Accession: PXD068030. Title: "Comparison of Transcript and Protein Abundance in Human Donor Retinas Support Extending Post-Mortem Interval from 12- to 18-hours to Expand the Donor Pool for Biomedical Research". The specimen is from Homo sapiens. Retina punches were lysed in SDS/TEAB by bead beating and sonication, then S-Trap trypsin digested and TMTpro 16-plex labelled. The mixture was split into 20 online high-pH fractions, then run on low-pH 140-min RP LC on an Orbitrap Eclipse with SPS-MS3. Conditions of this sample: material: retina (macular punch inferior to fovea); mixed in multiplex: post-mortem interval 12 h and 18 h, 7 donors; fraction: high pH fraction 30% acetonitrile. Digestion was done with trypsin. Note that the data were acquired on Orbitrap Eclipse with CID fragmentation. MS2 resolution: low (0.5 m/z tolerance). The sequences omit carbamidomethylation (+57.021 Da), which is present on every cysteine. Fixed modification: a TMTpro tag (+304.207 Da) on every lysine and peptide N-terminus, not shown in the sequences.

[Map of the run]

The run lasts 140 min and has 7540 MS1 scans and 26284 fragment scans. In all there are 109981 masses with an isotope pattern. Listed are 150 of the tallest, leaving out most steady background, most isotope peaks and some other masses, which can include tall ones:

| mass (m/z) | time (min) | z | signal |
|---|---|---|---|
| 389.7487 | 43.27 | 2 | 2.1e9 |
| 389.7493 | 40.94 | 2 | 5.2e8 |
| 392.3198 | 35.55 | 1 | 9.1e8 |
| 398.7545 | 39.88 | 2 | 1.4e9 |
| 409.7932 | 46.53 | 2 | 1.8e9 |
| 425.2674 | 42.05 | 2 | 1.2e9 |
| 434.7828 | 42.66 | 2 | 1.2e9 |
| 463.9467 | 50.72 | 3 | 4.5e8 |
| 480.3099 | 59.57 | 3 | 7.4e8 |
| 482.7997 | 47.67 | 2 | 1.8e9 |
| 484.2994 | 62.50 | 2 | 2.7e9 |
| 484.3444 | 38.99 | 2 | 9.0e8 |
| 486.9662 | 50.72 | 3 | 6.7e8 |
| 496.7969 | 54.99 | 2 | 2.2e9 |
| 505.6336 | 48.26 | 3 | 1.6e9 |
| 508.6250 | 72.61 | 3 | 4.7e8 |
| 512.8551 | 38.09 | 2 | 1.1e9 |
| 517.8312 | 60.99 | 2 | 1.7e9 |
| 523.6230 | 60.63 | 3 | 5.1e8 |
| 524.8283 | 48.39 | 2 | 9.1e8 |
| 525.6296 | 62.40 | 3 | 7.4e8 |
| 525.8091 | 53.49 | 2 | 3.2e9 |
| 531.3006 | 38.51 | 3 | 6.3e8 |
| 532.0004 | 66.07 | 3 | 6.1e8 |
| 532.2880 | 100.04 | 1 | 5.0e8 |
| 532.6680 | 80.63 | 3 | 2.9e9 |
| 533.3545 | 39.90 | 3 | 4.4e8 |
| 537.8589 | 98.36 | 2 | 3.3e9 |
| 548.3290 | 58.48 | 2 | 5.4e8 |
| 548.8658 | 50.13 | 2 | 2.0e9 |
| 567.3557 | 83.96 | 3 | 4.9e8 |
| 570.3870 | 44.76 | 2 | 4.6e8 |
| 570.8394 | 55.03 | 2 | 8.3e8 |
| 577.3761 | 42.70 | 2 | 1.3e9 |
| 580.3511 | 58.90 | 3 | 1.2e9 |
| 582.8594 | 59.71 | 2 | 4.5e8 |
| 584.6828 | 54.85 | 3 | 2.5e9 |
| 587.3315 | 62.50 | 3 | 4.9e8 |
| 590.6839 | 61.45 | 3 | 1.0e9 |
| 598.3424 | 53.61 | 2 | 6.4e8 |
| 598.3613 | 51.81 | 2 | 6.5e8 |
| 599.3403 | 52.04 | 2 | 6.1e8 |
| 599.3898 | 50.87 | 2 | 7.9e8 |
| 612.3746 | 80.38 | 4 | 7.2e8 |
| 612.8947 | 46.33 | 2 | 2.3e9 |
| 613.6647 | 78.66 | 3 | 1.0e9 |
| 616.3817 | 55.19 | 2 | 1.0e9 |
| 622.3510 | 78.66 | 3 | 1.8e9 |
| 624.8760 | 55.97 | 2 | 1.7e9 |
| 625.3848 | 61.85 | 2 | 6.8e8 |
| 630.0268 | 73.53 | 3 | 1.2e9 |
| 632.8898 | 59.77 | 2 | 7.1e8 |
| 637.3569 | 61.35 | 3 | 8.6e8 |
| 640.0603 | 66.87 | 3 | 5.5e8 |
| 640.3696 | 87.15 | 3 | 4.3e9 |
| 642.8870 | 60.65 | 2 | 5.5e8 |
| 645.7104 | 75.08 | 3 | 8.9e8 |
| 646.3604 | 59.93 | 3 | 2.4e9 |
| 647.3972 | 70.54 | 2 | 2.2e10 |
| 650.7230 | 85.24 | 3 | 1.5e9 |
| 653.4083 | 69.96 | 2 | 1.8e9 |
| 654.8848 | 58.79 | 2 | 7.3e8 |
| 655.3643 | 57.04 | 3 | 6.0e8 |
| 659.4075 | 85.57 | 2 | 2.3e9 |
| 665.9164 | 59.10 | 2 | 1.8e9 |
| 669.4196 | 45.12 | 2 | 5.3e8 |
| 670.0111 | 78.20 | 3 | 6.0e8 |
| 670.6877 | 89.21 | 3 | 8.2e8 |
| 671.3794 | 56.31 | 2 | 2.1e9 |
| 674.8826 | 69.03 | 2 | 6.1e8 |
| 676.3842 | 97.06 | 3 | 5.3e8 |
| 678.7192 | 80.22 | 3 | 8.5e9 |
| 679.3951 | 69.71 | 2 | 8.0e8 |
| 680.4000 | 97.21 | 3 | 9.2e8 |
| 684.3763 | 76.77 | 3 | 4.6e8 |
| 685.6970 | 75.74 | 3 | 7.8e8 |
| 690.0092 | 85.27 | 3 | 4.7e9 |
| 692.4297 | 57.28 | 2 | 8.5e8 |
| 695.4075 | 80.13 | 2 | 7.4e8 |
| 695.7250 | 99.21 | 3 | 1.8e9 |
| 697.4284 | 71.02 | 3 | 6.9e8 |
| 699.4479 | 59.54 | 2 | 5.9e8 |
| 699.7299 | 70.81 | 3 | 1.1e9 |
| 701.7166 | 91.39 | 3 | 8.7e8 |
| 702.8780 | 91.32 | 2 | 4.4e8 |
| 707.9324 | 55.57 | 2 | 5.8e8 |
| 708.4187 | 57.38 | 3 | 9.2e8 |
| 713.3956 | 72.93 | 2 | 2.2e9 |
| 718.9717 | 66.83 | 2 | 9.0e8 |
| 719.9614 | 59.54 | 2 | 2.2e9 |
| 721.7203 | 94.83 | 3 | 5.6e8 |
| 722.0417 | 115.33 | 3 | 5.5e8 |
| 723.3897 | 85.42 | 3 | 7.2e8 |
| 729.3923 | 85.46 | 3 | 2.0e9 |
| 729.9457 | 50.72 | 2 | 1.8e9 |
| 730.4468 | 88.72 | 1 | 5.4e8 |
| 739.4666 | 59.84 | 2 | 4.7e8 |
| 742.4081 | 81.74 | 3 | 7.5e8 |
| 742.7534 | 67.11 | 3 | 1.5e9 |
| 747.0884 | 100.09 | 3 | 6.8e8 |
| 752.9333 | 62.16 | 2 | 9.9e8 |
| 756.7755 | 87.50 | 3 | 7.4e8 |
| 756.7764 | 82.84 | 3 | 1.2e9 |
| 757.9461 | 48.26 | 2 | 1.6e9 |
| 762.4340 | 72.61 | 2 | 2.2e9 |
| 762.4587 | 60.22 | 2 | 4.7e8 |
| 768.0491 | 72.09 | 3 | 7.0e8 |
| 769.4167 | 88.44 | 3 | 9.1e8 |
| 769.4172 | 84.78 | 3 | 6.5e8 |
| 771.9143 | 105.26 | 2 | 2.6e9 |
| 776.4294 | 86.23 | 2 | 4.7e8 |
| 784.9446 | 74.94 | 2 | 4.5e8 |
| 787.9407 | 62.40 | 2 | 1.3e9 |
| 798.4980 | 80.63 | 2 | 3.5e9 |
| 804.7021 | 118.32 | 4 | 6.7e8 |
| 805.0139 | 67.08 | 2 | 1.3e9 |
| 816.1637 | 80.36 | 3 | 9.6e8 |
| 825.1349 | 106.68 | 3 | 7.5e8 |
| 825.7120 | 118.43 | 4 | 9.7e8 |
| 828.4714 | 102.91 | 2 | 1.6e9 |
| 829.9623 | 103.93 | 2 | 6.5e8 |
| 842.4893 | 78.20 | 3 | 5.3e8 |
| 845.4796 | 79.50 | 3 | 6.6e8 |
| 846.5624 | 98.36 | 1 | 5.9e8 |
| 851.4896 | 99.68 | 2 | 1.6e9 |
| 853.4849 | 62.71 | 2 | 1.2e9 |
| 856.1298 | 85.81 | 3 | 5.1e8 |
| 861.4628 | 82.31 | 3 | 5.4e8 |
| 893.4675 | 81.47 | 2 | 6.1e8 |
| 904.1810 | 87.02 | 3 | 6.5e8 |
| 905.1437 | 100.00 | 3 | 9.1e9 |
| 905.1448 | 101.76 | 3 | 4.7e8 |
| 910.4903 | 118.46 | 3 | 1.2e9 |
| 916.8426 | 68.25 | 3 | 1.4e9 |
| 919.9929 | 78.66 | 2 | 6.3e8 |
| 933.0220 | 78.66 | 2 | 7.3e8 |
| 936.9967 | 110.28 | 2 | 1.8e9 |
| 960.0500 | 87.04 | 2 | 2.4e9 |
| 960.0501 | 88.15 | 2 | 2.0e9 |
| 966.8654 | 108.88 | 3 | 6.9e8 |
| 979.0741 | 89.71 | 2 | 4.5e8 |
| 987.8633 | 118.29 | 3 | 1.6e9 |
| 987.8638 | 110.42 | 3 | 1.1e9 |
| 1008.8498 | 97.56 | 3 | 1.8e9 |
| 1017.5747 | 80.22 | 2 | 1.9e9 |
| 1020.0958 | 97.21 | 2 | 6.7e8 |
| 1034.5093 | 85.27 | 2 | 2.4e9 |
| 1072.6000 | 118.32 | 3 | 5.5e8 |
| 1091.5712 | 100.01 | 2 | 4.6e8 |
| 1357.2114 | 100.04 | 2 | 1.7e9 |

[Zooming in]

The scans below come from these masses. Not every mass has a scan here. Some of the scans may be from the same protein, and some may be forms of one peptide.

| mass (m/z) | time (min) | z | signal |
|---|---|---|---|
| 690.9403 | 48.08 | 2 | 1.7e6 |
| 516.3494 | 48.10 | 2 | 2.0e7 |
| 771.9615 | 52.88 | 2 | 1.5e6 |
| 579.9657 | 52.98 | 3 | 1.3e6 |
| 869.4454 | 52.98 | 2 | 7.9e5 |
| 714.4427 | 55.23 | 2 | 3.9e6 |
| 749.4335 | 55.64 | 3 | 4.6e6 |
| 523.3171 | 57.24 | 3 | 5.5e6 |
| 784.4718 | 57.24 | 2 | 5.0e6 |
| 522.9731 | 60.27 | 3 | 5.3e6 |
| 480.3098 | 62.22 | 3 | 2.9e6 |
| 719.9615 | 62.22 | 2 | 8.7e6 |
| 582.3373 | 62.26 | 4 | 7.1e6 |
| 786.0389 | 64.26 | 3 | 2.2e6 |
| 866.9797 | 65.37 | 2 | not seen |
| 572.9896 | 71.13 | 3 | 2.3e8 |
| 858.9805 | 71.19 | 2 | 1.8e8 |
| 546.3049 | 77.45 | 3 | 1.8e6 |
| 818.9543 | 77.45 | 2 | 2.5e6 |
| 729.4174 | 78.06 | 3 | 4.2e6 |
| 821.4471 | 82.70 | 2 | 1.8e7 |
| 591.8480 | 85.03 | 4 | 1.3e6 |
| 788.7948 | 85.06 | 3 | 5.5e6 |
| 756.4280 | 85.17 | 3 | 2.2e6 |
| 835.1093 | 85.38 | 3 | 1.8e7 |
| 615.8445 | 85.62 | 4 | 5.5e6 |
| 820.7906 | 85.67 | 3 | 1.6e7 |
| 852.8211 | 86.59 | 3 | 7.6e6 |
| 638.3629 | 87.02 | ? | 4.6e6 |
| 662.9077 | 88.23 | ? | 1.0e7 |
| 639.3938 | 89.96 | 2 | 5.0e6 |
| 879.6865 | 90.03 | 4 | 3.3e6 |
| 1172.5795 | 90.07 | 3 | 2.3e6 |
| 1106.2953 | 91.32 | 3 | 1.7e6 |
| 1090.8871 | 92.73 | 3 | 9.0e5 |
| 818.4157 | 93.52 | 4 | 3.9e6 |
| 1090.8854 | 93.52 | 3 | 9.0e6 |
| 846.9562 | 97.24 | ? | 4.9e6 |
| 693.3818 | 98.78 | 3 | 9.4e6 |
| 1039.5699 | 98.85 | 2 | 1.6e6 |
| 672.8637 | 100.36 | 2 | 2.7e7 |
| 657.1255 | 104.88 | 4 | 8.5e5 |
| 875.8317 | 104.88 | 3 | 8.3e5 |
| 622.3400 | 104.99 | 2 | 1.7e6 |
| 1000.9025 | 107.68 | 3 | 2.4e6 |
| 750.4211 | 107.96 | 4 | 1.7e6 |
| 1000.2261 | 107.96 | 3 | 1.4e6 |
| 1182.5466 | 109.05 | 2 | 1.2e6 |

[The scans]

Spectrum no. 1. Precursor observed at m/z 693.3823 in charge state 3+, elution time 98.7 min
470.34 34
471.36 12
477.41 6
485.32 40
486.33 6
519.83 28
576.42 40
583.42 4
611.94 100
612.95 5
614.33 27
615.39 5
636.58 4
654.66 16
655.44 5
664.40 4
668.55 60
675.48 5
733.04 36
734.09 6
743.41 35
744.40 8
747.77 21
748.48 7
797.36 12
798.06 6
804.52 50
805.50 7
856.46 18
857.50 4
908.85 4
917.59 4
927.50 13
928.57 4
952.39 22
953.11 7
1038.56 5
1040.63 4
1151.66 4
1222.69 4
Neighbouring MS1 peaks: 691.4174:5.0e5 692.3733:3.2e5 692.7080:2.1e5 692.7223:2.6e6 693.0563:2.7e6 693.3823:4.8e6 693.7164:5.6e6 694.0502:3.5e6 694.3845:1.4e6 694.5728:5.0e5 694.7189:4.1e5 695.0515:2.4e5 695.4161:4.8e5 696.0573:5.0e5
Proposed peptide: DMLFQVLALEEPNVR [0.99]
Protein: Sepiapterin reductase (SPR, P35270)
Marked peaks:
- 470.34: b5++
- 485.32: y4+
- 486.33: y4+ iso1
- 519.83: b6++
- 576.42: b7++
- 611.94: b8++
- 614.33: y5+
- 615.39: y5+ iso1
- 664.40: b3+
- 668.55: b9++
- 733.04: b10++
- 743.41: y6+
- 744.40: y6+ iso1
- 797.36: b11++
- 856.46: y7+
- 857.50: y7+ iso1
- 927.50: y8+
- 928.57: y8+ iso1
- 952.39: b14++
- 1038.56: b6+
- 1040.63: y9+
- 1151.66: b7+
- 1222.69: b8+

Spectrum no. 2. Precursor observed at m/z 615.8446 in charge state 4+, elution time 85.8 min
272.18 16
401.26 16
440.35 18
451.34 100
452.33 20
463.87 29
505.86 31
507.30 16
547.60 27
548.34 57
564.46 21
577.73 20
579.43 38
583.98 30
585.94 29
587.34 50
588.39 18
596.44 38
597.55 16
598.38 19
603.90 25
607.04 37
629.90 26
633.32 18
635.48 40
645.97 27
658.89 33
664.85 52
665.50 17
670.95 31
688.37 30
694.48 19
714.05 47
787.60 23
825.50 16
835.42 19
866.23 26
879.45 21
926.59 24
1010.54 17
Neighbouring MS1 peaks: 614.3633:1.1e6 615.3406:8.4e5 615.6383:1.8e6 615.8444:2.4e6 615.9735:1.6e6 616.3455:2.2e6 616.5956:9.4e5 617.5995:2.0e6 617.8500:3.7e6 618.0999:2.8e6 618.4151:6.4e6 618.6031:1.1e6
Proposed peptide: ILYMTDEVNDPSLTIK [0.99]
Protein: Cytochrome c oxidase subunit 2 (MT-CO2, P00403)
Marked peaks:
- 451.34: y1+
- 452.33: y1+ iso1
- 564.46: y2+
- 596.44: y8++
- 635.48: b8++
- 645.97: y9++
- 665.50: y3+
- 694.48: b3+
- 825.50: b4+
- 926.59: b5+

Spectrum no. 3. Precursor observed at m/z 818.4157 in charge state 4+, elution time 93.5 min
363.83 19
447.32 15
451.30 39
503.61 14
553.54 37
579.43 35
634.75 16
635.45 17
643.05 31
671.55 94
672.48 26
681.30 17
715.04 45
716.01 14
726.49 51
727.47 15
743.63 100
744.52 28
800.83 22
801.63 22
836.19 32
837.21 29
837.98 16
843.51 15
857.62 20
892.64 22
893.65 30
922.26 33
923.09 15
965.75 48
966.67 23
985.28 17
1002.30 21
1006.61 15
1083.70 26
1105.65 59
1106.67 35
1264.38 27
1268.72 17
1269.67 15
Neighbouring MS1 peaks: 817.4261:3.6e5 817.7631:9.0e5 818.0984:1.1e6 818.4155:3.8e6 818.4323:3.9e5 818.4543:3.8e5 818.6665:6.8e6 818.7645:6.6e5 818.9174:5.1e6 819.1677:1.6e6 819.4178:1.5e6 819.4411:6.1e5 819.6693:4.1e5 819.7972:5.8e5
Proposed peptide: ANQQFLVYCEIDGSGN(+0.98)GWTVFQK [0.85]; else another sequence or form [0.15]
Protein: Fibrinogen gamma chain (FGG, P02679)
Marked peaks:
- 363.83: y3++
- 447.32: b5++
- 451.30: y1+
- 553.54: b7++
- 579.43: y2+
- 643.05: y8++
- 671.55: y9++
- 715.04: y10++ or b9++
- 726.49: y3+
- 727.47: y3+ iso1
- 743.63: y11++
- 800.83: y12++
- 836.19: b11++
- 857.62: y13++
- 893.65: b12++ or b5+
- 922.26: y14++ or b13++
- 965.75: b14++
- 985.28: b15-H2O++
- 1002.30: y15++
- 1006.61: b6+
- 1083.70: y16++
- 1105.65: b7+
- 1106.67: b7+ iso1
- 1264.38: b20-H2O++
- 1268.72: b8+
- 1269.67: b8+ iso1

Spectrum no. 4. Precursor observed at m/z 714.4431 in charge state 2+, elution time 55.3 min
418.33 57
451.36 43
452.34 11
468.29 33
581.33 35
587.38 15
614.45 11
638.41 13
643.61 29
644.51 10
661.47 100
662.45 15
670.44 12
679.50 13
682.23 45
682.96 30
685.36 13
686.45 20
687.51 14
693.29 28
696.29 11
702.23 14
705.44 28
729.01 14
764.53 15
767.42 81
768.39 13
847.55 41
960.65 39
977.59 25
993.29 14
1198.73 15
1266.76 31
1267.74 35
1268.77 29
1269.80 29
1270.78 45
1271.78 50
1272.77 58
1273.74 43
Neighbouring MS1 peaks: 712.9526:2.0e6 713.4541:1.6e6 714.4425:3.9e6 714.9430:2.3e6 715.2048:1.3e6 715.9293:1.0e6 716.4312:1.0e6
Proposed peptide: YLGEPIK [0.95]
Protein: Beta-galactosidase-1-like protein 2 (GLB1L2, Q8IW92)
Marked peaks:
- 451.36: y1+
- 452.34: y1+ iso1
- 468.29: b1+
- 581.33: b2+
- 638.41: b3+
- 661.47: y3+
- 662.45: y3+ iso1
- 705.44: p-H2O++
- 767.42: b4+
- 768.39: b4+ iso1
- 847.55: y5+
- 960.65: y6+
- 977.59: b6+

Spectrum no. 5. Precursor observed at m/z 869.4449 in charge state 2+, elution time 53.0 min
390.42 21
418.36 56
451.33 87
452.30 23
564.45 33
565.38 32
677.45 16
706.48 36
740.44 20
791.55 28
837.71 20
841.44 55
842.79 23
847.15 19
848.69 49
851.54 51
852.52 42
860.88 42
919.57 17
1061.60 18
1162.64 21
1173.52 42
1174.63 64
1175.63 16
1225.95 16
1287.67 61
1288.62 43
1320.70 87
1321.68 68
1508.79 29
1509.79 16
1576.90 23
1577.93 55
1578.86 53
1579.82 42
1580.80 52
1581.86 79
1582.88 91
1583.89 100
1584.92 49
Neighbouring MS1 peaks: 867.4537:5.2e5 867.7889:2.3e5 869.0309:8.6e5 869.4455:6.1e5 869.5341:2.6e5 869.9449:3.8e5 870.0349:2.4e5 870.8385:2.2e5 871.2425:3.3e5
Proposed peptide: IFGCSECEK [0.98]
Protein: Flt3-interacting zinc finger protein 1 (FIZ1, Q96SL8)
Marked peaks:
- 390.42: a1+
- 418.36: b1+
- 451.33: y1+
- 452.30: y1+ iso1
- 740.44: y3+
- 1173.52: y7+
- 1287.67: b8+
- 1288.62: b8+ iso1
- 1320.70: y8+
- 1321.68: y8+ iso1

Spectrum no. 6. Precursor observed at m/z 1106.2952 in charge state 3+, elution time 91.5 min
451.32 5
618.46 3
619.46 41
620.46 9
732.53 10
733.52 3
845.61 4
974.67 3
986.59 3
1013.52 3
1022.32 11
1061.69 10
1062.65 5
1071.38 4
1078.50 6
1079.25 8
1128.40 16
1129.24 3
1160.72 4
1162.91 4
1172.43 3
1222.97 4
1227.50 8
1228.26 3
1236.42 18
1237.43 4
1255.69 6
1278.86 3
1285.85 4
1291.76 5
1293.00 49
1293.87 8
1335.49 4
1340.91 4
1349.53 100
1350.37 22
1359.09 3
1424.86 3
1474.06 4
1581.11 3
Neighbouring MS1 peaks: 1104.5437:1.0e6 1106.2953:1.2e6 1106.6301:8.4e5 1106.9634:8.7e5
Proposed peptide: EQALSTLQLEHTSTQALVSELLPAK via the M+1 peak [0.90]
Protein: Nuclear mitotic apparatus protein 1 (NUMA1, Q14980)
Marked peaks:
- 451.32: y1+
- 619.46: y3+
- 620.46: y3+ iso1
- 732.53: y4+
- 733.52: y4+ iso1
- 845.61: y5+
- 974.67: y6+
- 986.59: b15++
- 1022.32: b16++
- 1061.69: y7+
- 1062.65: y7+ iso1
- 1071.38: y17++
- 1078.50: b17++
- 1128.40: b18++
- 1160.72: y8+
- 1236.42: b20++
- 1285.85: y21++
- 1293.00: b21++
- 1349.53: b22++

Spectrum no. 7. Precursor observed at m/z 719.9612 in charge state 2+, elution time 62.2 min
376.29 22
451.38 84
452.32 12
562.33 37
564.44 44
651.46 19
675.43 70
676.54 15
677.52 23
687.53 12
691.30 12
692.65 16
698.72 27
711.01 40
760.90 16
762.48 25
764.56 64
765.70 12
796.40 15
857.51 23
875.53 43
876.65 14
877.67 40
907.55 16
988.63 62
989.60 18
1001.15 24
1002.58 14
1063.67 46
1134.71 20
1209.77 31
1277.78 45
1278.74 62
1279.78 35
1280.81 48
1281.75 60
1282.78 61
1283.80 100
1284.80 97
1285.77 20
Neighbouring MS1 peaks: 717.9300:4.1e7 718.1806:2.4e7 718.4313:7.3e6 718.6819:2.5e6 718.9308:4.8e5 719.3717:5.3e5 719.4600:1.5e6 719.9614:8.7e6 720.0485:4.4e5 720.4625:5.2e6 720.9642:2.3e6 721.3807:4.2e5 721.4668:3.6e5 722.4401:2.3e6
Proposed peptide: AGEISLLK [0.99]
Protein: Leucine zipper putative tumor suppressor 3 (LZTS3, O60299)
Marked peaks:
- 376.29: b1+
- 451.38: y1+
- 452.32: y1+ iso1
- 562.33: b3+
- 564.44: y2+
- 675.43: b4+
- 676.54: b4+ iso1
- 677.52: y3+
- 711.01: p-H2O++
- 762.48: b5+
- 764.56: y4+
- 765.70: y4+ iso1
- 857.51: b6-H2O+
- 875.53: b6+
- 876.65: b6+ iso1
- 877.67: y5+
- 988.63: b7+
- 989.60: b7+ iso1
- 1063.67: y7+

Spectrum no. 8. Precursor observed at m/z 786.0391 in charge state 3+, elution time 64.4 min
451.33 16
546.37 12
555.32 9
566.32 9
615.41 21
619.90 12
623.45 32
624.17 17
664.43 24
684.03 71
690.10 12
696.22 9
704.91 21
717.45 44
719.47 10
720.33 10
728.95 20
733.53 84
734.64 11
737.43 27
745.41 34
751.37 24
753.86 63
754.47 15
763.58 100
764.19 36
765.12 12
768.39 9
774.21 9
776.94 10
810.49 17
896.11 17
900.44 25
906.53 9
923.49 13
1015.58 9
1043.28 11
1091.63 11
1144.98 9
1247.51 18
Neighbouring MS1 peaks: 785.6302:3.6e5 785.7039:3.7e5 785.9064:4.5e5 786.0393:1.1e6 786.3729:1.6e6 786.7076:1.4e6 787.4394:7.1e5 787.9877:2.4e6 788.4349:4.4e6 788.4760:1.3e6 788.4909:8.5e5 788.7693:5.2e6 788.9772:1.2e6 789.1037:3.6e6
Proposed peptide: CSTSCPSYWWNGDK [0.99]
Protein: Succinate dehydrogenase [ubiquinone] iron-sulfur subunit, mitochondrial (SDHB, P21912)
Marked peaks:
- 451.33: y1+
- 555.32: y6++
- 566.32: y2+
- 615.41: b8-H2O++
- 623.45: y3+
- 624.17: b8++
- 717.45: b9++
- 728.95: y9++
- 737.43: y4+
- 810.49: b10++
- 896.11: b12++
- 900.44: b5+
- 906.53: y5-NH3+
- 923.49: y5+
- 1091.63: y6-H2O+
- 1247.51: b8+

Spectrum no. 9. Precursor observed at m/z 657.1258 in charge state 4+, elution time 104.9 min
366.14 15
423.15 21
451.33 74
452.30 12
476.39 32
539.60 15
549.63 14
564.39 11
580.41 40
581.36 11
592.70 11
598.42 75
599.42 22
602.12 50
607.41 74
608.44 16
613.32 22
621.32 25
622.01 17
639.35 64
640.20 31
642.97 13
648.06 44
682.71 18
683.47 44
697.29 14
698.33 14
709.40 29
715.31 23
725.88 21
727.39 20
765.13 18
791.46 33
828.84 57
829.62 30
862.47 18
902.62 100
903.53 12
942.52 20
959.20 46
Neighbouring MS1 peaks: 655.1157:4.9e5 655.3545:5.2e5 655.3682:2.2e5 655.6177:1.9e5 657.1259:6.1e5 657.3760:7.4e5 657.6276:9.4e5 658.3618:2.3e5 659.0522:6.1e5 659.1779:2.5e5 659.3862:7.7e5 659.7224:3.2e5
Proposed peptide: AELVLLDHGLYQFLEEK [0.95]
Protein: Uncharacterized aarF domain-containing protein kinase 5 (ADCK5, Q3MIX3)
Marked peaks:
- 451.33: y1+
- 452.30: y1+ iso1
- 580.41: y2+
- 581.36: y2+ iso1
- 598.42: b8++
- 683.47: b10++
- 709.40: y3+
- 765.13: b11++
- 828.84: b12++
- 902.62: b13++
- 959.20: b14++

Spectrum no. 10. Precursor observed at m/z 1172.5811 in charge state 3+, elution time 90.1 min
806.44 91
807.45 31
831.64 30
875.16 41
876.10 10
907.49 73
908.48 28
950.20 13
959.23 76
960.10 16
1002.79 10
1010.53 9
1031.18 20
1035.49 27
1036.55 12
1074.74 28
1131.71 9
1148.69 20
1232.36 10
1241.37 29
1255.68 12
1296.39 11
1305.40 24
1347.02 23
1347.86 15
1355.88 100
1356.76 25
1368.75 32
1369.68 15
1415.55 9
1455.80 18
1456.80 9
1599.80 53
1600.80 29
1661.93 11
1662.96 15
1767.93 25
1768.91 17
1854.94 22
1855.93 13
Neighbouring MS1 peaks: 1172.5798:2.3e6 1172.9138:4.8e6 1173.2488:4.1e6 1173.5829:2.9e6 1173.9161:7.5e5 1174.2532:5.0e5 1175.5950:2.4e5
Proposed peptide: VASSSSGNNFLSGSPASPMGDILQTPQFQMR [0.90]
Protein: Nuclear mitotic apparatus protein 1 (NUMA1, Q14980)
Marked peaks:
- 806.44: y6+
- 807.45: y6+ iso1
- 831.64: y14++
- 875.16: y15++
- 907.49: y7+
- 908.48: y7+ iso1
- 950.20: y17-H2O++
- 959.23: y17++
- 1002.79: y18++
- 1031.18: y19++
- 1035.49: y8+
- 1036.55: y8+ iso1
- 1074.74: y20++
- 1148.69: y9+
- 1232.36: b23-H2O++
- 1241.37: b23++
- 1255.68: b10+
- 1296.39: b24-H2O++
- 1305.40: b24++
- 1347.02: y25++ or b25-H2O++
- 1355.88: b25++
- 1368.75: b11+
- 1369.68: b11+ iso1
- 1455.80: b12+
- 1456.80: b12+ iso1
- 1599.80: b14+
- 1600.80: b14+ iso1
- 1661.93: y14+
- 1767.93: b16+
- 1768.91: b16+ iso1
- 1854.94: b17+
- 1855.93: b17+ iso1

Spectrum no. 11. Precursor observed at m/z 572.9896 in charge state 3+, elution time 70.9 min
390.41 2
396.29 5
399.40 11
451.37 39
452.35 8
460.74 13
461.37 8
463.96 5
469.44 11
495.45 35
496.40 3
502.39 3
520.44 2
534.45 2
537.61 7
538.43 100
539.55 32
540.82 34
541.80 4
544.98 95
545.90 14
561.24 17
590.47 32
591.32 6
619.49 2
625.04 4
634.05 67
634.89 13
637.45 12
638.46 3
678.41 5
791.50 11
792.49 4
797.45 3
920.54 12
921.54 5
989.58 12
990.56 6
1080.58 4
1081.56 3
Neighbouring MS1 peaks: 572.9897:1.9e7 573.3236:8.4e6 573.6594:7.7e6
Proposed peptide: MELLECVSK [0.99]
Protein: Retinoschisin (RS1, O15537)
Marked peaks:
- 390.41: y4-H2O++
- 396.29: b4++
- 399.40: y4++
- 451.37: y1+
- 452.35: y1+ iso1
- 460.74: b5++
- 463.96: y5++
- 538.43: y2+
- 539.55: y2+ iso1
- 540.82: b6++
- 590.47: b7++
- 619.49: y3-H2O+
- 625.04: b8-H2O++
- 634.05: b8++
- 637.45: y3+
- 638.46: y3+ iso1
- 678.41: b3+
- 791.50: b4+
- 792.49: b4+ iso1
- 797.45: y4+
- 920.54: b5+
- 921.54: b5+ iso1
- 1080.58: b6+
- 1081.56: b6+ iso1

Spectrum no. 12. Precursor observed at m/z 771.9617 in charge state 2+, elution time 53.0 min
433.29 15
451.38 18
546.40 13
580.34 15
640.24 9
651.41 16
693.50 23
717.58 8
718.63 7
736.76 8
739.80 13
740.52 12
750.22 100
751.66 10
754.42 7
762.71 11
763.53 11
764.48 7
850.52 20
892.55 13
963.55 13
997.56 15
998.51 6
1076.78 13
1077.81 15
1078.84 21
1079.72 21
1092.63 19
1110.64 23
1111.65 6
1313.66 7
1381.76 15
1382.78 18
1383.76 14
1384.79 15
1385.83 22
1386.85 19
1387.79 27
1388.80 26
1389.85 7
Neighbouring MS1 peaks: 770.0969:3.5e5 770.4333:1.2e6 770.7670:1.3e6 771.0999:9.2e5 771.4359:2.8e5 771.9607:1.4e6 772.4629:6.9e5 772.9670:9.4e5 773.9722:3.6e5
Proposed peptide: QLFAQAEK [0.99]
Protein: Leucine zipper transcription factor-like protein 1 (LZTFL1, Q9NQ48)
Marked peaks:
- 433.29: b1+
- 451.38: y1+
- 546.40: b2+
- 580.34: y2+
- 651.41: y3+
- 693.50: b3+
- 764.48: b4+
- 850.52: y5+
- 892.55: b5+
- 963.55: b6+
- 997.56: y6+
- 998.51: y6+ iso1
- 1092.63: b7+
- 1110.64: y7+
- 1111.65: y7+ iso1

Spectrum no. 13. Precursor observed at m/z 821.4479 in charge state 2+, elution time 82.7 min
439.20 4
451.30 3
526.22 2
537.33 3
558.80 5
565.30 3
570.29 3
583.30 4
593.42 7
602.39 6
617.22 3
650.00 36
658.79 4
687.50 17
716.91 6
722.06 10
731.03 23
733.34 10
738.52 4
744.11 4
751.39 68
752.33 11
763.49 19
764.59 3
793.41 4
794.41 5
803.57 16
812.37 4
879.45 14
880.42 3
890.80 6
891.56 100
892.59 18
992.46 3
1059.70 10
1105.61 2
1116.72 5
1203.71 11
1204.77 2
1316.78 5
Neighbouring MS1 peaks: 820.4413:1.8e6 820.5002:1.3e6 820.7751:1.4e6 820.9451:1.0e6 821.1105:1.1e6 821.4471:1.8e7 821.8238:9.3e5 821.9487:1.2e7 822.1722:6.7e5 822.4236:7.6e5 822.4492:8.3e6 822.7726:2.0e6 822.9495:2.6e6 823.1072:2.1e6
Proposed peptide: TMLLQPAGSLGSY [0.99]
Protein: Prostaglandin-H2 D-isomerase (PTGDS, P41222)
Marked peaks:
- 439.20: y4+
- 526.22: y5+
- 537.33: b2+
- 565.30: y6-H2O+
- 583.30: y6+
- 733.34: y8-H2O+
- 751.39: y8+
- 752.33: y8+ iso1
- 763.49: b4+
- 764.59: b4+ iso1
- 812.37: p-H2O++
- 879.45: y9+
- 880.42: y9+ iso1
- 891.56: b5+
- 892.59: b5+ iso1
- 992.46: y10+
- 1059.70: b7+
- 1105.61: y11+
- 1116.72: b8+
- 1203.71: b9+
- 1204.77: b9+ iso1
- 1316.78: b10+

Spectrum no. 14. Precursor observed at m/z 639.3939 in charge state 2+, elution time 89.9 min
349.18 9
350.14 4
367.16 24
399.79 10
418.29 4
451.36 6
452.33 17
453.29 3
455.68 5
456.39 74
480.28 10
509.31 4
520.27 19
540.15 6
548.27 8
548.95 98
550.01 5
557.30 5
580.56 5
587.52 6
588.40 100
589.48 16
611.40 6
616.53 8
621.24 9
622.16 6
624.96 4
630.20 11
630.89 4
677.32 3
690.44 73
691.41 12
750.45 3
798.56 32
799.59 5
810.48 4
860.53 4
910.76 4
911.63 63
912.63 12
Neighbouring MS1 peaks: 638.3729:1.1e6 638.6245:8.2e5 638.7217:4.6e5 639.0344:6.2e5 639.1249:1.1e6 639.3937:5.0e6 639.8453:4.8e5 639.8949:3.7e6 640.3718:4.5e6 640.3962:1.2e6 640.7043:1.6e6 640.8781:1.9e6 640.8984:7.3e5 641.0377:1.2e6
Proposed peptide: IAVPLIQGY [0.99]
Protein: Beta-galactosidase-1-like protein 2 (GLB1L2, Q8IW92)
Marked peaks:
- 349.18: y3-H2O+
- 367.16: y3+
- 418.29: b1+
- 480.28: y4+
- 588.40: b3+
- 589.48: b3+ iso1
- 630.20: p-H2O++
- 690.44: y6+
- 691.41: y6+ iso1
- 798.56: b5+
- 799.59: b5+ iso1
- 860.53: y8+
- 911.63: b6+
- 912.63: b6+ iso1

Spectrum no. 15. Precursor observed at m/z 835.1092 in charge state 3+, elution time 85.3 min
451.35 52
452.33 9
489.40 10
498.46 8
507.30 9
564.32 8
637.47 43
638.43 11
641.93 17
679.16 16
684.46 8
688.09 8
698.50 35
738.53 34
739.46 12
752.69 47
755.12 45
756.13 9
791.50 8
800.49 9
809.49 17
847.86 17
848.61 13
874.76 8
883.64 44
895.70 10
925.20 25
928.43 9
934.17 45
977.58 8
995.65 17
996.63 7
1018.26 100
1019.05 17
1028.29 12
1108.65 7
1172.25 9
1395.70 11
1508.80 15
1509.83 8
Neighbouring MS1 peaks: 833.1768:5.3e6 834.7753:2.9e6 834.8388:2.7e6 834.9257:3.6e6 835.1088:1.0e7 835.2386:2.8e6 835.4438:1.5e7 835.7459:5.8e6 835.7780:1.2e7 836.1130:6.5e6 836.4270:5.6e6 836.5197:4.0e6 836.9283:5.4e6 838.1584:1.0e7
Proposed peptide: ASTPN(+0.98)GYDNGIIWATWK [0.90]
Protein: Fibrinogen gamma chain (FGG, P02679)
Marked peaks:
- 451.35: y1+
- 452.33: y1+ iso1
- 498.46: y5++
- 564.32: b3+
- 637.47: y2+
- 638.43: y2+ iso1
- 641.93: b10++
- 688.09: y9-H2O++
- 698.50: b11++
- 738.53: y3+
- 739.46: y3+ iso1
- 755.12: b12++
- 791.50: y4-H2O+
- 809.49: y4+
- 847.86: b13++
- 874.76: b14-H2O++
- 883.64: b14++
- 925.20: b15-H2O++
- 934.17: b15++
- 977.58: y5-H2O+
- 995.65: y5+
- 1018.26: b16-H2O++
- 1108.65: y6+
- 1395.70: b11+
- 1508.80: b12+
- 1509.83: b12+ iso1

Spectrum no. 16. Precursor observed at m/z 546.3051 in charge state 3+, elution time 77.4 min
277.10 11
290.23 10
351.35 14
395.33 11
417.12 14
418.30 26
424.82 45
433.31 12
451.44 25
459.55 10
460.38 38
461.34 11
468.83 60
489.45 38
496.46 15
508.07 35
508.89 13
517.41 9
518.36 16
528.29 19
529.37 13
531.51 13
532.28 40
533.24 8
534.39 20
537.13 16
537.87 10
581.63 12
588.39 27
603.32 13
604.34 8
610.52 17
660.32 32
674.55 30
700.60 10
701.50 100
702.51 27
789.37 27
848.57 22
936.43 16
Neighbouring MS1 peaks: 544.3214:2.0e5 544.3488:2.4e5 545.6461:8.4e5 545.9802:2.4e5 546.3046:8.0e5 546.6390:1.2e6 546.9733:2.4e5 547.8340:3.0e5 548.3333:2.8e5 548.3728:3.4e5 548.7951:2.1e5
Proposed peptide: LLGIFEQNQDR [0.99]
Protein: Diphosphoinositol polyphosphate phosphohydrolase NUDT4B (NUDT4B, A0A024RBG1) (or a close relative)
Marked peaks:
- 290.23: y2+
- 395.33: y6++
- 418.30: b1+ or y3+
- 424.82: b5++
- 468.83: y7++
- 489.45: b6++
- 531.51: b2+
- 532.28: y4+
- 533.24: y4+ iso1
- 588.39: b3+
- 610.52: b8++ or y10++
- 660.32: y5+
- 674.55: b9++
- 701.50: b4+
- 702.51: b4+ iso1
- 789.37: y6+
- 848.57: b5+
- 936.43: y7+

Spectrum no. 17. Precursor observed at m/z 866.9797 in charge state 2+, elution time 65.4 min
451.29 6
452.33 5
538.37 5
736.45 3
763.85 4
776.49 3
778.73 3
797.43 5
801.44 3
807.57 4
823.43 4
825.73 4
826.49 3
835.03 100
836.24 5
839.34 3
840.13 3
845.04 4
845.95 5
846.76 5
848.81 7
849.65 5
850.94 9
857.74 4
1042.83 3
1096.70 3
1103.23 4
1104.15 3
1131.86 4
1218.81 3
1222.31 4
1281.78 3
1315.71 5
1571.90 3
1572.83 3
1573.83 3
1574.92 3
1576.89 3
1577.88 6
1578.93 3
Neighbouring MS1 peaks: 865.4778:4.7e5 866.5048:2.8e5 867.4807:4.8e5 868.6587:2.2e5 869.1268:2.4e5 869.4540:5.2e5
Compared with scan 11, this peptide measures about 16.00 Da heavier. Recurring here: scan 11's y1+, y2+ and y4+. Shifted by that mass: that scan's b4+ to 807.57, b6+ to 1096.70.
Proposed peptide: M(+15.99)ELLECVSK [0.90]
Protein: Retinoschisin (RS1, O15537)
Marked peaks:
- 451.29: y1+
- 538.37: y2+
- 797.43: y4+
- 807.57: b4+
- 1096.70: b6+
- 1281.78: y8+

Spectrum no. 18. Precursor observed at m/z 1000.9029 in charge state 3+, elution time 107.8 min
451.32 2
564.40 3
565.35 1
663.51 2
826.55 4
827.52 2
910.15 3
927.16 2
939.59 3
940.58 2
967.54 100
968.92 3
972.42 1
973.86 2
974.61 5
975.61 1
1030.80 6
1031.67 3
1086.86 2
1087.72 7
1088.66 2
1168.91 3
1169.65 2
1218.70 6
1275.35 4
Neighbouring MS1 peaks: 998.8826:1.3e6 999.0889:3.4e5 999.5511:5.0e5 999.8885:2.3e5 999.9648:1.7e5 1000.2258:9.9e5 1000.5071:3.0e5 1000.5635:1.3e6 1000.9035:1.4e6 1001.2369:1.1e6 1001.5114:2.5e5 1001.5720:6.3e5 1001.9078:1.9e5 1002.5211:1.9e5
Proposed peptide: DKDDELSFMEGAIIYVIK via the M+2 peak [0.90]
Protein: Abl interactor 1 (ABI1, Q8IZP0)
Marked peaks:
- 451.32: y1+
- 564.40: y2+
- 565.35: y2+ iso1
- 663.51: y3+
- 826.55: y4+
- 827.52: y4+ iso1
- 910.15: b10++
- 967.54: b3+
- 1030.80: b13++

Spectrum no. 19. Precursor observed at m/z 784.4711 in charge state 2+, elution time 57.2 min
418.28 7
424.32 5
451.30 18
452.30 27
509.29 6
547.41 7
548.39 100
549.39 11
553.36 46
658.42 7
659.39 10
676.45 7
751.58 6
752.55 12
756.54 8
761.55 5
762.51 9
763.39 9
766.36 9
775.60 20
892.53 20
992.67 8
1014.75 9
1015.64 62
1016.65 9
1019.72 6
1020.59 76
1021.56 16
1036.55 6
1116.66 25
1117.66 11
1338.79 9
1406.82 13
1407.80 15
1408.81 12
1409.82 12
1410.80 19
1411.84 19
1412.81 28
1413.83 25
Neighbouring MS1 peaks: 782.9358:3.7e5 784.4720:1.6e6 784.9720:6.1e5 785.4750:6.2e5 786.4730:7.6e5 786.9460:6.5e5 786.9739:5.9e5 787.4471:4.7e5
Proposed peptide: FTPELQPK [0.99]
Protein: Mediator of DNA damage checkpoint protein 1 (MDC1, Q14676)
Marked peaks:
- 424.32: a1+
- 451.30: y1+
- 452.30: b1+
- 548.39: y2+
- 549.39: y2+ iso1
- 553.36: b2+
- 658.42: y3-H2O+
- 659.39: y3-NH3+
- 676.45: y3+
- 751.58: a4+
- 761.55: b4-H2O+
- 775.60: p-H2O++
- 892.53: b5+
- 1015.64: y6+
- 1016.65: y6+ iso1
- 1020.59: b6+
- 1021.56: b6+ iso1
- 1116.66: y7+
- 1117.66: b7+

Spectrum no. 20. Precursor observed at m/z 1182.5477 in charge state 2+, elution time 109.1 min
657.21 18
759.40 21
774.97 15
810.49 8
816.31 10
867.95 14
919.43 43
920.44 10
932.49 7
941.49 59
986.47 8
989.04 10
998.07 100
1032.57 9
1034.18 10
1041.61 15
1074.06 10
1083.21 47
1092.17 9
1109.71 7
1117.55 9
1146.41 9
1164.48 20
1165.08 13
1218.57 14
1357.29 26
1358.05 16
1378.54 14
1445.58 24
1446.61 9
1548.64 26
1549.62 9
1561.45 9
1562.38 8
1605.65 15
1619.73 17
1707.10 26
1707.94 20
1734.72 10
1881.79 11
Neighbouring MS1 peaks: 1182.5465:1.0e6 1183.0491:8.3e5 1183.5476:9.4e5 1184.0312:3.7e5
Proposed peptide: FGSYCPTTCGIADFLSTY [0.99]
Protein: Fibrinogen gamma chain (FGG, P02679)
Marked peaks:
- 759.40: b4+
- 810.49: b12++
- 816.31: y7+
- 919.43: b5+
- 920.44: b5+ iso1
- 986.47: y9+
- 1117.55: b7+
- 1146.41: y10+
- 1218.57: b8+
- 1378.54: b9+
- 1445.58: y13+
- 1446.61: y13+ iso1
- 1548.64: b11+
- 1549.62: b11+ iso1
- 1605.65: y14+
- 1619.73: b12+
- 1734.72: b13+
- 1881.79: b14+

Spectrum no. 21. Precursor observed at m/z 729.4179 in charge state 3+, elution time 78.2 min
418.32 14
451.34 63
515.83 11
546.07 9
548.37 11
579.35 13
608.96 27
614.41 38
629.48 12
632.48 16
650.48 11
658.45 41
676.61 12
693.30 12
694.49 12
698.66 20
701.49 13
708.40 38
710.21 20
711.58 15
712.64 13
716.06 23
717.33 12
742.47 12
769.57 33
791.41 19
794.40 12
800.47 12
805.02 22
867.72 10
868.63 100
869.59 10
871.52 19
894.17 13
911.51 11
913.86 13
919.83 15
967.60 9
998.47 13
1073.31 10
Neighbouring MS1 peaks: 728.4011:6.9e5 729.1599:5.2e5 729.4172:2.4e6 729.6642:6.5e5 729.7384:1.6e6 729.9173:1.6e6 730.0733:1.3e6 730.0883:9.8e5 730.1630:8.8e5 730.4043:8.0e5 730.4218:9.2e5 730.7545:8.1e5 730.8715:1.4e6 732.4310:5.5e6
Proposed peptide: IPYLPAAGEVEQYK [0.99]
Protein: Protein ELFN1 (ELFN1, P0C7U0)
Marked peaks:
- 418.32: b1+
- 451.34: y1+
- 515.83: b7++
- 608.96: b9++
- 614.41: y2+
- 650.48: a3+
- 658.45: b10++
- 698.66: y10++
- 742.47: y3+
- 868.63: b13++
- 871.52: y4+

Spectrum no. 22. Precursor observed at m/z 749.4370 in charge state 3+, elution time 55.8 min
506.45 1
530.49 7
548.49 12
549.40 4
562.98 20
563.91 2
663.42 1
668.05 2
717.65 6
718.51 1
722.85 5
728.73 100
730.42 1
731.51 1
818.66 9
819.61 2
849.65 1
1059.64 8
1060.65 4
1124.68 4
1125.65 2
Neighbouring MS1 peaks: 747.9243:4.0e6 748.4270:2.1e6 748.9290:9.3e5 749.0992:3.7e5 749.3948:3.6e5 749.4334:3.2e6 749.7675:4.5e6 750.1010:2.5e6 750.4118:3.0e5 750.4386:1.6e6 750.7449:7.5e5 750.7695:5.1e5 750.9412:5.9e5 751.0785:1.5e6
Proposed peptide: unassigned

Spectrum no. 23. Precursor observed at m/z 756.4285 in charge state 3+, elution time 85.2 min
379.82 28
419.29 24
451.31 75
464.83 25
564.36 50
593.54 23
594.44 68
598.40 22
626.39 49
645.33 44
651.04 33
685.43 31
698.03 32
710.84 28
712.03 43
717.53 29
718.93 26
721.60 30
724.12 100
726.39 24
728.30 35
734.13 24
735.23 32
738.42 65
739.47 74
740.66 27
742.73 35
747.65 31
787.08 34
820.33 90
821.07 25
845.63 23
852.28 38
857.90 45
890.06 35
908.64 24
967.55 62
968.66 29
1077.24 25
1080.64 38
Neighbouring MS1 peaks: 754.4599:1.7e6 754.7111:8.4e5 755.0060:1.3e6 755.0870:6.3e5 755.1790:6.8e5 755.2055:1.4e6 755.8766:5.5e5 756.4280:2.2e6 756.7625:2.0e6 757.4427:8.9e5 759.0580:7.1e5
Proposed peptide: NPELSTQLIDIIHTAAAR [0.99]
Protein: Testis-expressed protein 10 (TEX10, Q9NXF1)
Marked peaks:
- 379.82: b4++
- 419.29: b1+
- 626.39: y6+
- 645.33: b3+
- 651.04: b9++
- 712.03: y13++
- 739.47: y7+
- 740.66: y7+ iso1
- 845.63: b5+
- 890.06: b13++
- 967.55: y9+
- 968.66: y9+ iso1
- 1080.64: y10+

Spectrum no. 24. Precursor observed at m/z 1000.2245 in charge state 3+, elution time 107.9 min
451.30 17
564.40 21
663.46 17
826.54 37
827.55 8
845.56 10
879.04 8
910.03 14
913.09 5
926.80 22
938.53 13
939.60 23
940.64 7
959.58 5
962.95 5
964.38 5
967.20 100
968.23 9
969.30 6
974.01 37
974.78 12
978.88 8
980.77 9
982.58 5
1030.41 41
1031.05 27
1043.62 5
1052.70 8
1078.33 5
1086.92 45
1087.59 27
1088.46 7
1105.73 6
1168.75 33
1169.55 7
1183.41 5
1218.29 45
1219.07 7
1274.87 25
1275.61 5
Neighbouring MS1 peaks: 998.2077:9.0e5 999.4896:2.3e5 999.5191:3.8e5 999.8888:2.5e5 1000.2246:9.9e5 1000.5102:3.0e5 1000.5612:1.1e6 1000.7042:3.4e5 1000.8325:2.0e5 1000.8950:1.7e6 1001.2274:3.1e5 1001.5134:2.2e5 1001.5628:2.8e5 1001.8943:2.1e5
Proposed peptide: DKDDELSFMEGAIIYVIK [0.99]
Protein: Abl interactor 1 (ABI1, Q8IZP0)
Marked peaks:
- 451.30: y1+
- 564.40: y2+
- 663.46: y3+
- 826.54: y4+
- 827.55: y4+ iso1
- 845.56: b9++
- 910.03: b10++
- 938.53: b11++
- 939.60: y5+
- 940.64: y5+ iso1
- 974.01: b12++
- 1030.41: b13++
- 1052.70: y6+
- 1086.92: b14++
- 1105.73: y7-H2O+
- 1168.75: b15++
- 1218.29: b16++
- 1274.87: b17++

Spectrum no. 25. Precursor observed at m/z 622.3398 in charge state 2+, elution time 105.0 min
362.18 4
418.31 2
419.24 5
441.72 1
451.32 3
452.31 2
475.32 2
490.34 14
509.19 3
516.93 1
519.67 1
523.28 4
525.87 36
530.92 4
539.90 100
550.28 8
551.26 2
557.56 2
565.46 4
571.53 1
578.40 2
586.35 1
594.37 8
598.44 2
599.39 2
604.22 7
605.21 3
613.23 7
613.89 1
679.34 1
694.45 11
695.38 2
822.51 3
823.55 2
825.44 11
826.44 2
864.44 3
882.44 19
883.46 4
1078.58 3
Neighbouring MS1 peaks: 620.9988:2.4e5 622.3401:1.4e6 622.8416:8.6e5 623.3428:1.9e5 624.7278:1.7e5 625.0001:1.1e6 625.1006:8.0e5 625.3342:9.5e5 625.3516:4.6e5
Proposed peptide: IFEMGPVF [0.99]
Protein: Cytochrome c oxidase subunit 2 (MT-CO2, P00403)
Marked peaks:
- 362.18: y3+
- 418.31: b1+
- 419.24: y4+
- 550.28: y5+
- 551.26: y5+ iso1
- 565.46: b2+
- 694.45: b3+
- 695.38: b3+ iso1
- 825.44: b4+
- 864.44: b5-H2O+
- 882.44: b5+
- 883.46: b5+ iso1
- 1078.58: b7+

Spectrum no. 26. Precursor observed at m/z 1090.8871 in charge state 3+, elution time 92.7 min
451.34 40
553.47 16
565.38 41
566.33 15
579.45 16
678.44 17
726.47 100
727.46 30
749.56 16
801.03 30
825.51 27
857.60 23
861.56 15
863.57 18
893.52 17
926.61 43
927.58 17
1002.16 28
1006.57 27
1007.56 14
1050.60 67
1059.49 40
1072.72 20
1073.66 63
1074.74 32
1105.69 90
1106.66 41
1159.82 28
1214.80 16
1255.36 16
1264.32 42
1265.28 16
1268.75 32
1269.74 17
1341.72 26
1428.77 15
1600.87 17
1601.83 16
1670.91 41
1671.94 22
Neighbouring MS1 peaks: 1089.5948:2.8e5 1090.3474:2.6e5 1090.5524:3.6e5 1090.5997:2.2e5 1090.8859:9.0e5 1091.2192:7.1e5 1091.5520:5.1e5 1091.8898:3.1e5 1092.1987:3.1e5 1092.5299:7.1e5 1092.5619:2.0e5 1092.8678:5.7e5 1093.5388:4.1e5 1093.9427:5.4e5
The same neutral mass as scan 3, in a different charge state. Shared peaks include that scan's b7++, b8+, y1+, y2+, y3+, y12++, y13++ and y15++.
Proposed peptide: ANQQFLVYCEIDGSGN(+0.98)GWTVFQK [0.90]
Protein: Fibrinogen gamma chain (FGG, P02679)
Marked peaks:
- 451.34: y1+
- 553.47: b7++
- 579.45: y2+
- 726.47: y3+
- 727.46: y3+ iso1
- 801.03: y12++
- 825.51: y4+
- 857.60: y13++
- 893.52: b5+
- 926.61: y5+
- 927.58: y5+ iso1
- 1002.16: y15++
- 1006.57: b6+
- 1007.56: b6+ iso1
- 1105.69: b7+
- 1106.66: b7+ iso1
- 1214.80: b19-H2O++
- 1264.32: b20-H2O++
- 1268.75: b8+
- 1269.74: b8+ iso1
- 1341.72: y9+
- 1428.77: y10+ or b9+
- 1600.87: y12+
- 1601.83: y12+ iso1
- 1670.91: b11+
- 1671.94: b11+ iso1

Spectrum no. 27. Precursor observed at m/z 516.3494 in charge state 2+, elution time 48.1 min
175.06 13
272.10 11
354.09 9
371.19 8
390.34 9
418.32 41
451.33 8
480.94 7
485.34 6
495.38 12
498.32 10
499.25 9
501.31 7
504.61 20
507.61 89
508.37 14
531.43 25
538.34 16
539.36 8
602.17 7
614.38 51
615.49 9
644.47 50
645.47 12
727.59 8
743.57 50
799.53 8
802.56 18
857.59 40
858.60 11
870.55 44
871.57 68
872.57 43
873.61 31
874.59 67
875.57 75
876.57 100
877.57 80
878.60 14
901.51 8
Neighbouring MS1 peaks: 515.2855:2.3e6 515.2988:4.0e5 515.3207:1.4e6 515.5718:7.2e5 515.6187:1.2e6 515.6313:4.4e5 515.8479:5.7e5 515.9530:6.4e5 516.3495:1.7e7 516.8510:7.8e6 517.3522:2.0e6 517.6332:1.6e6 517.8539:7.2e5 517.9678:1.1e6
Proposed peptide: ILLVGGR [0.98]
Protein: Kelch-like protein 34 (KLHL34, Q8N239)
Marked peaks:
- 175.06: y1+
- 272.10: y3-NH3+
- 371.19: y4-NH3+
- 390.34: a1+
- 418.32: b1+
- 501.31: y5+
- 507.61: p-H2O++
- 531.43: b2+
- 614.38: y6+
- 615.49: y6+ iso1
- 644.47: b3+
- 645.47: b3+ iso1
- 743.57: b4+
- 857.59: b6+
- 858.60: b6+ iso1

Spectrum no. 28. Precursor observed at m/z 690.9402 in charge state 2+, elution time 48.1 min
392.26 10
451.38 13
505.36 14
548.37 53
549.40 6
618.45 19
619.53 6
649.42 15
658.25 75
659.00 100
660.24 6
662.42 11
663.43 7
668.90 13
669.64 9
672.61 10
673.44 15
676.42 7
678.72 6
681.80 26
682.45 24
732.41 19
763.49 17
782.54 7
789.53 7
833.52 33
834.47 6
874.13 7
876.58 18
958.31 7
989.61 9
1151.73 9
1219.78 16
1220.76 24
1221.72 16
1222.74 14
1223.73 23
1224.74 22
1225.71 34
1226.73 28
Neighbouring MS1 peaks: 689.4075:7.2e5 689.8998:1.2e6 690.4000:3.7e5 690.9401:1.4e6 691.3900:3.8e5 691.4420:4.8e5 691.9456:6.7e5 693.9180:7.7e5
Proposed peptide: SILNTPK [0.99]
Protein: Nuclear mitotic apparatus protein 1 (NUMA1, Q14980)
Marked peaks:
- 392.26: b1+
- 451.38: y1+
- 505.36: b2+
- 548.37: y2+
- 549.40: y2+ iso1
- 618.45: b3+
- 619.53: b3+ iso1
- 649.42: y3+
- 681.80: p-H2O++
- 732.41: b4+
- 763.49: y4+
- 833.52: b5+
- 834.47: b5+ iso1
- 876.58: y5+
- 989.61: y6+

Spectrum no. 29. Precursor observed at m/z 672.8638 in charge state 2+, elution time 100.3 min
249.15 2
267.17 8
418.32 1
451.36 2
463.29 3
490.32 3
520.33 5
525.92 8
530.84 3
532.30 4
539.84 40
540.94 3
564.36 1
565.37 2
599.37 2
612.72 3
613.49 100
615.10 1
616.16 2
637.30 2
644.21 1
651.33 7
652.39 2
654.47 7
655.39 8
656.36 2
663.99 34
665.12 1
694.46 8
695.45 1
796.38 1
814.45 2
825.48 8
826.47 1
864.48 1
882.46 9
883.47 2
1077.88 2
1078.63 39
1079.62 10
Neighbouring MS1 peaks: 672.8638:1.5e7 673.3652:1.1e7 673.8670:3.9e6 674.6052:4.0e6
Against scan 25, the neutral mass is about 101.05 Da heavier. Recurring here: that scan's b3+, b4+, b5+ and b7+. Moved by the same mass: scan 25's y3+ to 463.29 (y4+ here), y4+ to 520.33 (y5+ here), y5+ to 651.33 (y6+ here).
Proposed peptide: IFEMGPVFT [0.99]
Protein: Cytochrome c oxidase subunit 2 (MT-CO2, P00403)
Marked peaks:
- 267.17: y2+
- 463.29: y4+
- 520.33: y5+
- 651.33: y6+
- 652.39: y6+ iso1
- 663.99: p-H2O++
- 694.46: b3+
- 695.45: b3+ iso1
- 825.48: b4+
- 826.47: b4+ iso1
- 882.46: b5+
- 883.47: b5+ iso1
- 1078.63: b7+
- 1079.62: b7+ iso1

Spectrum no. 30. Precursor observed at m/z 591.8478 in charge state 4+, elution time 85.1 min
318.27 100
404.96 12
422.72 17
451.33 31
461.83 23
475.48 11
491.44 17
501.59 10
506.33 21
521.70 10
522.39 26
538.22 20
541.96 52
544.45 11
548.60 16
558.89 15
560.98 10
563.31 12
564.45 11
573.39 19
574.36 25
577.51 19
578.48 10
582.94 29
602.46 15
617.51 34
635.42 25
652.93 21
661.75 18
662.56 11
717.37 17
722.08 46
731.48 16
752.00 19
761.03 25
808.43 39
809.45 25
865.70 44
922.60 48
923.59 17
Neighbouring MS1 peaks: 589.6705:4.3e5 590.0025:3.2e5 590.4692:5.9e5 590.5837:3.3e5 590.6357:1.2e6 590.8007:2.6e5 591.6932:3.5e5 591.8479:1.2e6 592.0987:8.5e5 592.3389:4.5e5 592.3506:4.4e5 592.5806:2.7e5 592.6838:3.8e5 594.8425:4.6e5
Proposed peptide: DLYLIPLSAQDPVPSK [0.90]
Protein: Death-inducer obliterator 1 (DIDO1, Q9BTC0)
Marked peaks:
- 318.27: y3++
- 451.33: y1+
- 573.39: y8++
- 635.42: y3+
- 722.08: y11++
- 865.70: b13++
- 922.60: b5+
- 923.59: b5+ iso1

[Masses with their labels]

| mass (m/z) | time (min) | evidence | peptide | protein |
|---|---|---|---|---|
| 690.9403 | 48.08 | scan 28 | SILNTPK | NUMA1 |
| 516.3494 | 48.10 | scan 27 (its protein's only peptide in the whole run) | ILLVGGR | KLHL34 (rests on one peptide) |
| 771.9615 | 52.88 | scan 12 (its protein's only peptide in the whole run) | QLFAQAEK | LZTFL1 (rests on one peptide) |
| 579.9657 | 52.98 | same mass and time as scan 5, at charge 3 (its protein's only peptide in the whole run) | IFGCSECEK | FIZ1 (rests on one peptide) |
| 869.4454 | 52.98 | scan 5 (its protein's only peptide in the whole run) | IFGCSECEK | FIZ1 (rests on one peptide) |
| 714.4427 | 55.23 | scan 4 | YLGEPIK | GLB1L2 |
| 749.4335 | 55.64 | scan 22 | unassigned | - |
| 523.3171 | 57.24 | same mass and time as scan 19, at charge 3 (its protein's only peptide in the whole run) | FTPELQPK | MDC1 (rests on one peptide) |
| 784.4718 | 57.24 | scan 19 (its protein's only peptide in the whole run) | FTPELQPK | MDC1 (rests on one peptide) |
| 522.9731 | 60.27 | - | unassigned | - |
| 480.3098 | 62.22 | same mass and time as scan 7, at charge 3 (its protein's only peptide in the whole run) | AGEISLLK | LZTS3 (rests on one peptide) |
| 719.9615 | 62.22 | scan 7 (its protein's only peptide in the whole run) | AGEISLLK | LZTS3 (rests on one peptide) |
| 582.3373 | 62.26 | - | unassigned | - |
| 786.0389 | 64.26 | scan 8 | CSTSCPSYWWNGDK | SDHB |
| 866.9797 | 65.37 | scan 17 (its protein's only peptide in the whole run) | M(+15.99)ELLECVSK | RS1 (rests on one peptide) |
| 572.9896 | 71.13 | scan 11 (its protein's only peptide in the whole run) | MELLECVSK | RS1 (rests on one peptide) |
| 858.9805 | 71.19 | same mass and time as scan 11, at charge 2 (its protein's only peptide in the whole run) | MELLECVSK | RS1 (rests on one peptide) |
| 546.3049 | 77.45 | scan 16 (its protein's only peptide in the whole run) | LLGIFEQNQDR | NUDT4B (or a close relative) (rests on one peptide) |
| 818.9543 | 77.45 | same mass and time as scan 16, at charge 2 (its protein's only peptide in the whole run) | LLGIFEQNQDR | NUDT4B (or a close relative) (rests on one peptide) |
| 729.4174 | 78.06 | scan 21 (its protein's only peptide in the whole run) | IPYLPAAGEVEQYK | ELFN1 (rests on one peptide) |
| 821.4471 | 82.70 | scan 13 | TMLLQPAGSLGSY | PTGDS |
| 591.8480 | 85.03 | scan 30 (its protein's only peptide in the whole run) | DLYLIPLSAQDPVPSK | DIDO1 (rests on one peptide) |
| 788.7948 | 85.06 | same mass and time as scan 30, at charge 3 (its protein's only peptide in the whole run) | DLYLIPLSAQDPVPSK | DIDO1 (rests on one peptide) |
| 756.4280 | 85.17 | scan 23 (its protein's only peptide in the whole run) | NPELSTQLIDIIHTAAAR | TEX10 (rests on one peptide) |
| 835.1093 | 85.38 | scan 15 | ASTPN(+0.98)GYDNGIIWATWK | FGG |
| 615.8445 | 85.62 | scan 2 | ILYMTDEVNDPSLTIK | MT-CO2 |
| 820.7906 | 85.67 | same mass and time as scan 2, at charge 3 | ILYMTDEVNDPSLTIK | MT-CO2 |
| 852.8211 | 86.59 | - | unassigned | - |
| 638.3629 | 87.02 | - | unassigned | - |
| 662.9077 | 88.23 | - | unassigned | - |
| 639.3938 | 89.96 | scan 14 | IAVPLIQGY | GLB1L2 |
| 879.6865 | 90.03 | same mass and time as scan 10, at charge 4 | VASSSSGNNFLSGSPASPMGDILQTPQFQMR | NUMA1 |
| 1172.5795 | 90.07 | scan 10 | VASSSSGNNFLSGSPASPMGDILQTPQFQMR | NUMA1 |
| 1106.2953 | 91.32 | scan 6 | EQALSTLQLEHTSTQALVSELLPAK via the M+1 peak | NUMA1 |
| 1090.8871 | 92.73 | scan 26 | ANQQFLVYCEIDGSGN(+0.98)GWTVFQK | FGG |
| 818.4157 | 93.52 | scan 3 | ANQQFLVYCEIDGSGN(+0.98)GWTVFQK | FGG |
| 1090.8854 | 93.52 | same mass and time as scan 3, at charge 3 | ANQQFLVYCEIDGSGN(+0.98)GWTVFQK | FGG |
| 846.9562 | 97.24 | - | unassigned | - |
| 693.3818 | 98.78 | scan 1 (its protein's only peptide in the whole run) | DMLFQVLALEEPNVR | SPR (rests on one peptide) |
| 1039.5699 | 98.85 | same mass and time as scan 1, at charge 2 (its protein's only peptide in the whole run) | DMLFQVLALEEPNVR | SPR (rests on one peptide) |
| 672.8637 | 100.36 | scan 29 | IFEMGPVFT | MT-CO2 |
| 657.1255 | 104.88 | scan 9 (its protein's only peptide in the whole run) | AELVLLDHGLYQFLEEK | ADCK5 (rests on one peptide) |
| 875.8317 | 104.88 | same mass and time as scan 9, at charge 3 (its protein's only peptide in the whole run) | AELVLLDHGLYQFLEEK | ADCK5 (rests on one peptide) |
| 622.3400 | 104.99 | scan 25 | IFEMGPVF | MT-CO2 |
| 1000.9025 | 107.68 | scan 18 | DKDDELSFMEGAIIYVIK via the M+2 peak | ABI1 |
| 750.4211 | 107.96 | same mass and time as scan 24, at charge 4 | DKDDELSFMEGAIIYVIK | ABI1 |
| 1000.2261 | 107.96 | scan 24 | DKDDELSFMEGAIIYVIK | ABI1 |
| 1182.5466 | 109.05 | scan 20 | FGSYCPTTCGIADFLSTY | FGG |

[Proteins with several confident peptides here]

- Scans 2, 25 and 29: 3 peptides of Cytochrome c oxidase subunit 2 (MT-CO2, P00403). These scans cover residues 83-98 and 218-226 of its 227 residues.
- Scans 3, 15, 20 and 26: 3 peptides of Fibrinogen gamma chain (FGG, P02679). These scans cover residues 41-58, 200-222 and 383-399 of its 453 residues.
- Scans 4 and 14: 2 peptides of Beta-galactosidase-1-like protein 2 (GLB1L2, Q8IW92). These scans cover residues 402-408 and 470-478 of its 636 residues.
- Scans 6, 10 and 28: 3 peptides of Nuclear mitotic apparatus protein 1 (NUMA1, Q14980). These scans cover residues 187-217, 1340-1364 and 2051-2057 of its 2115 residues.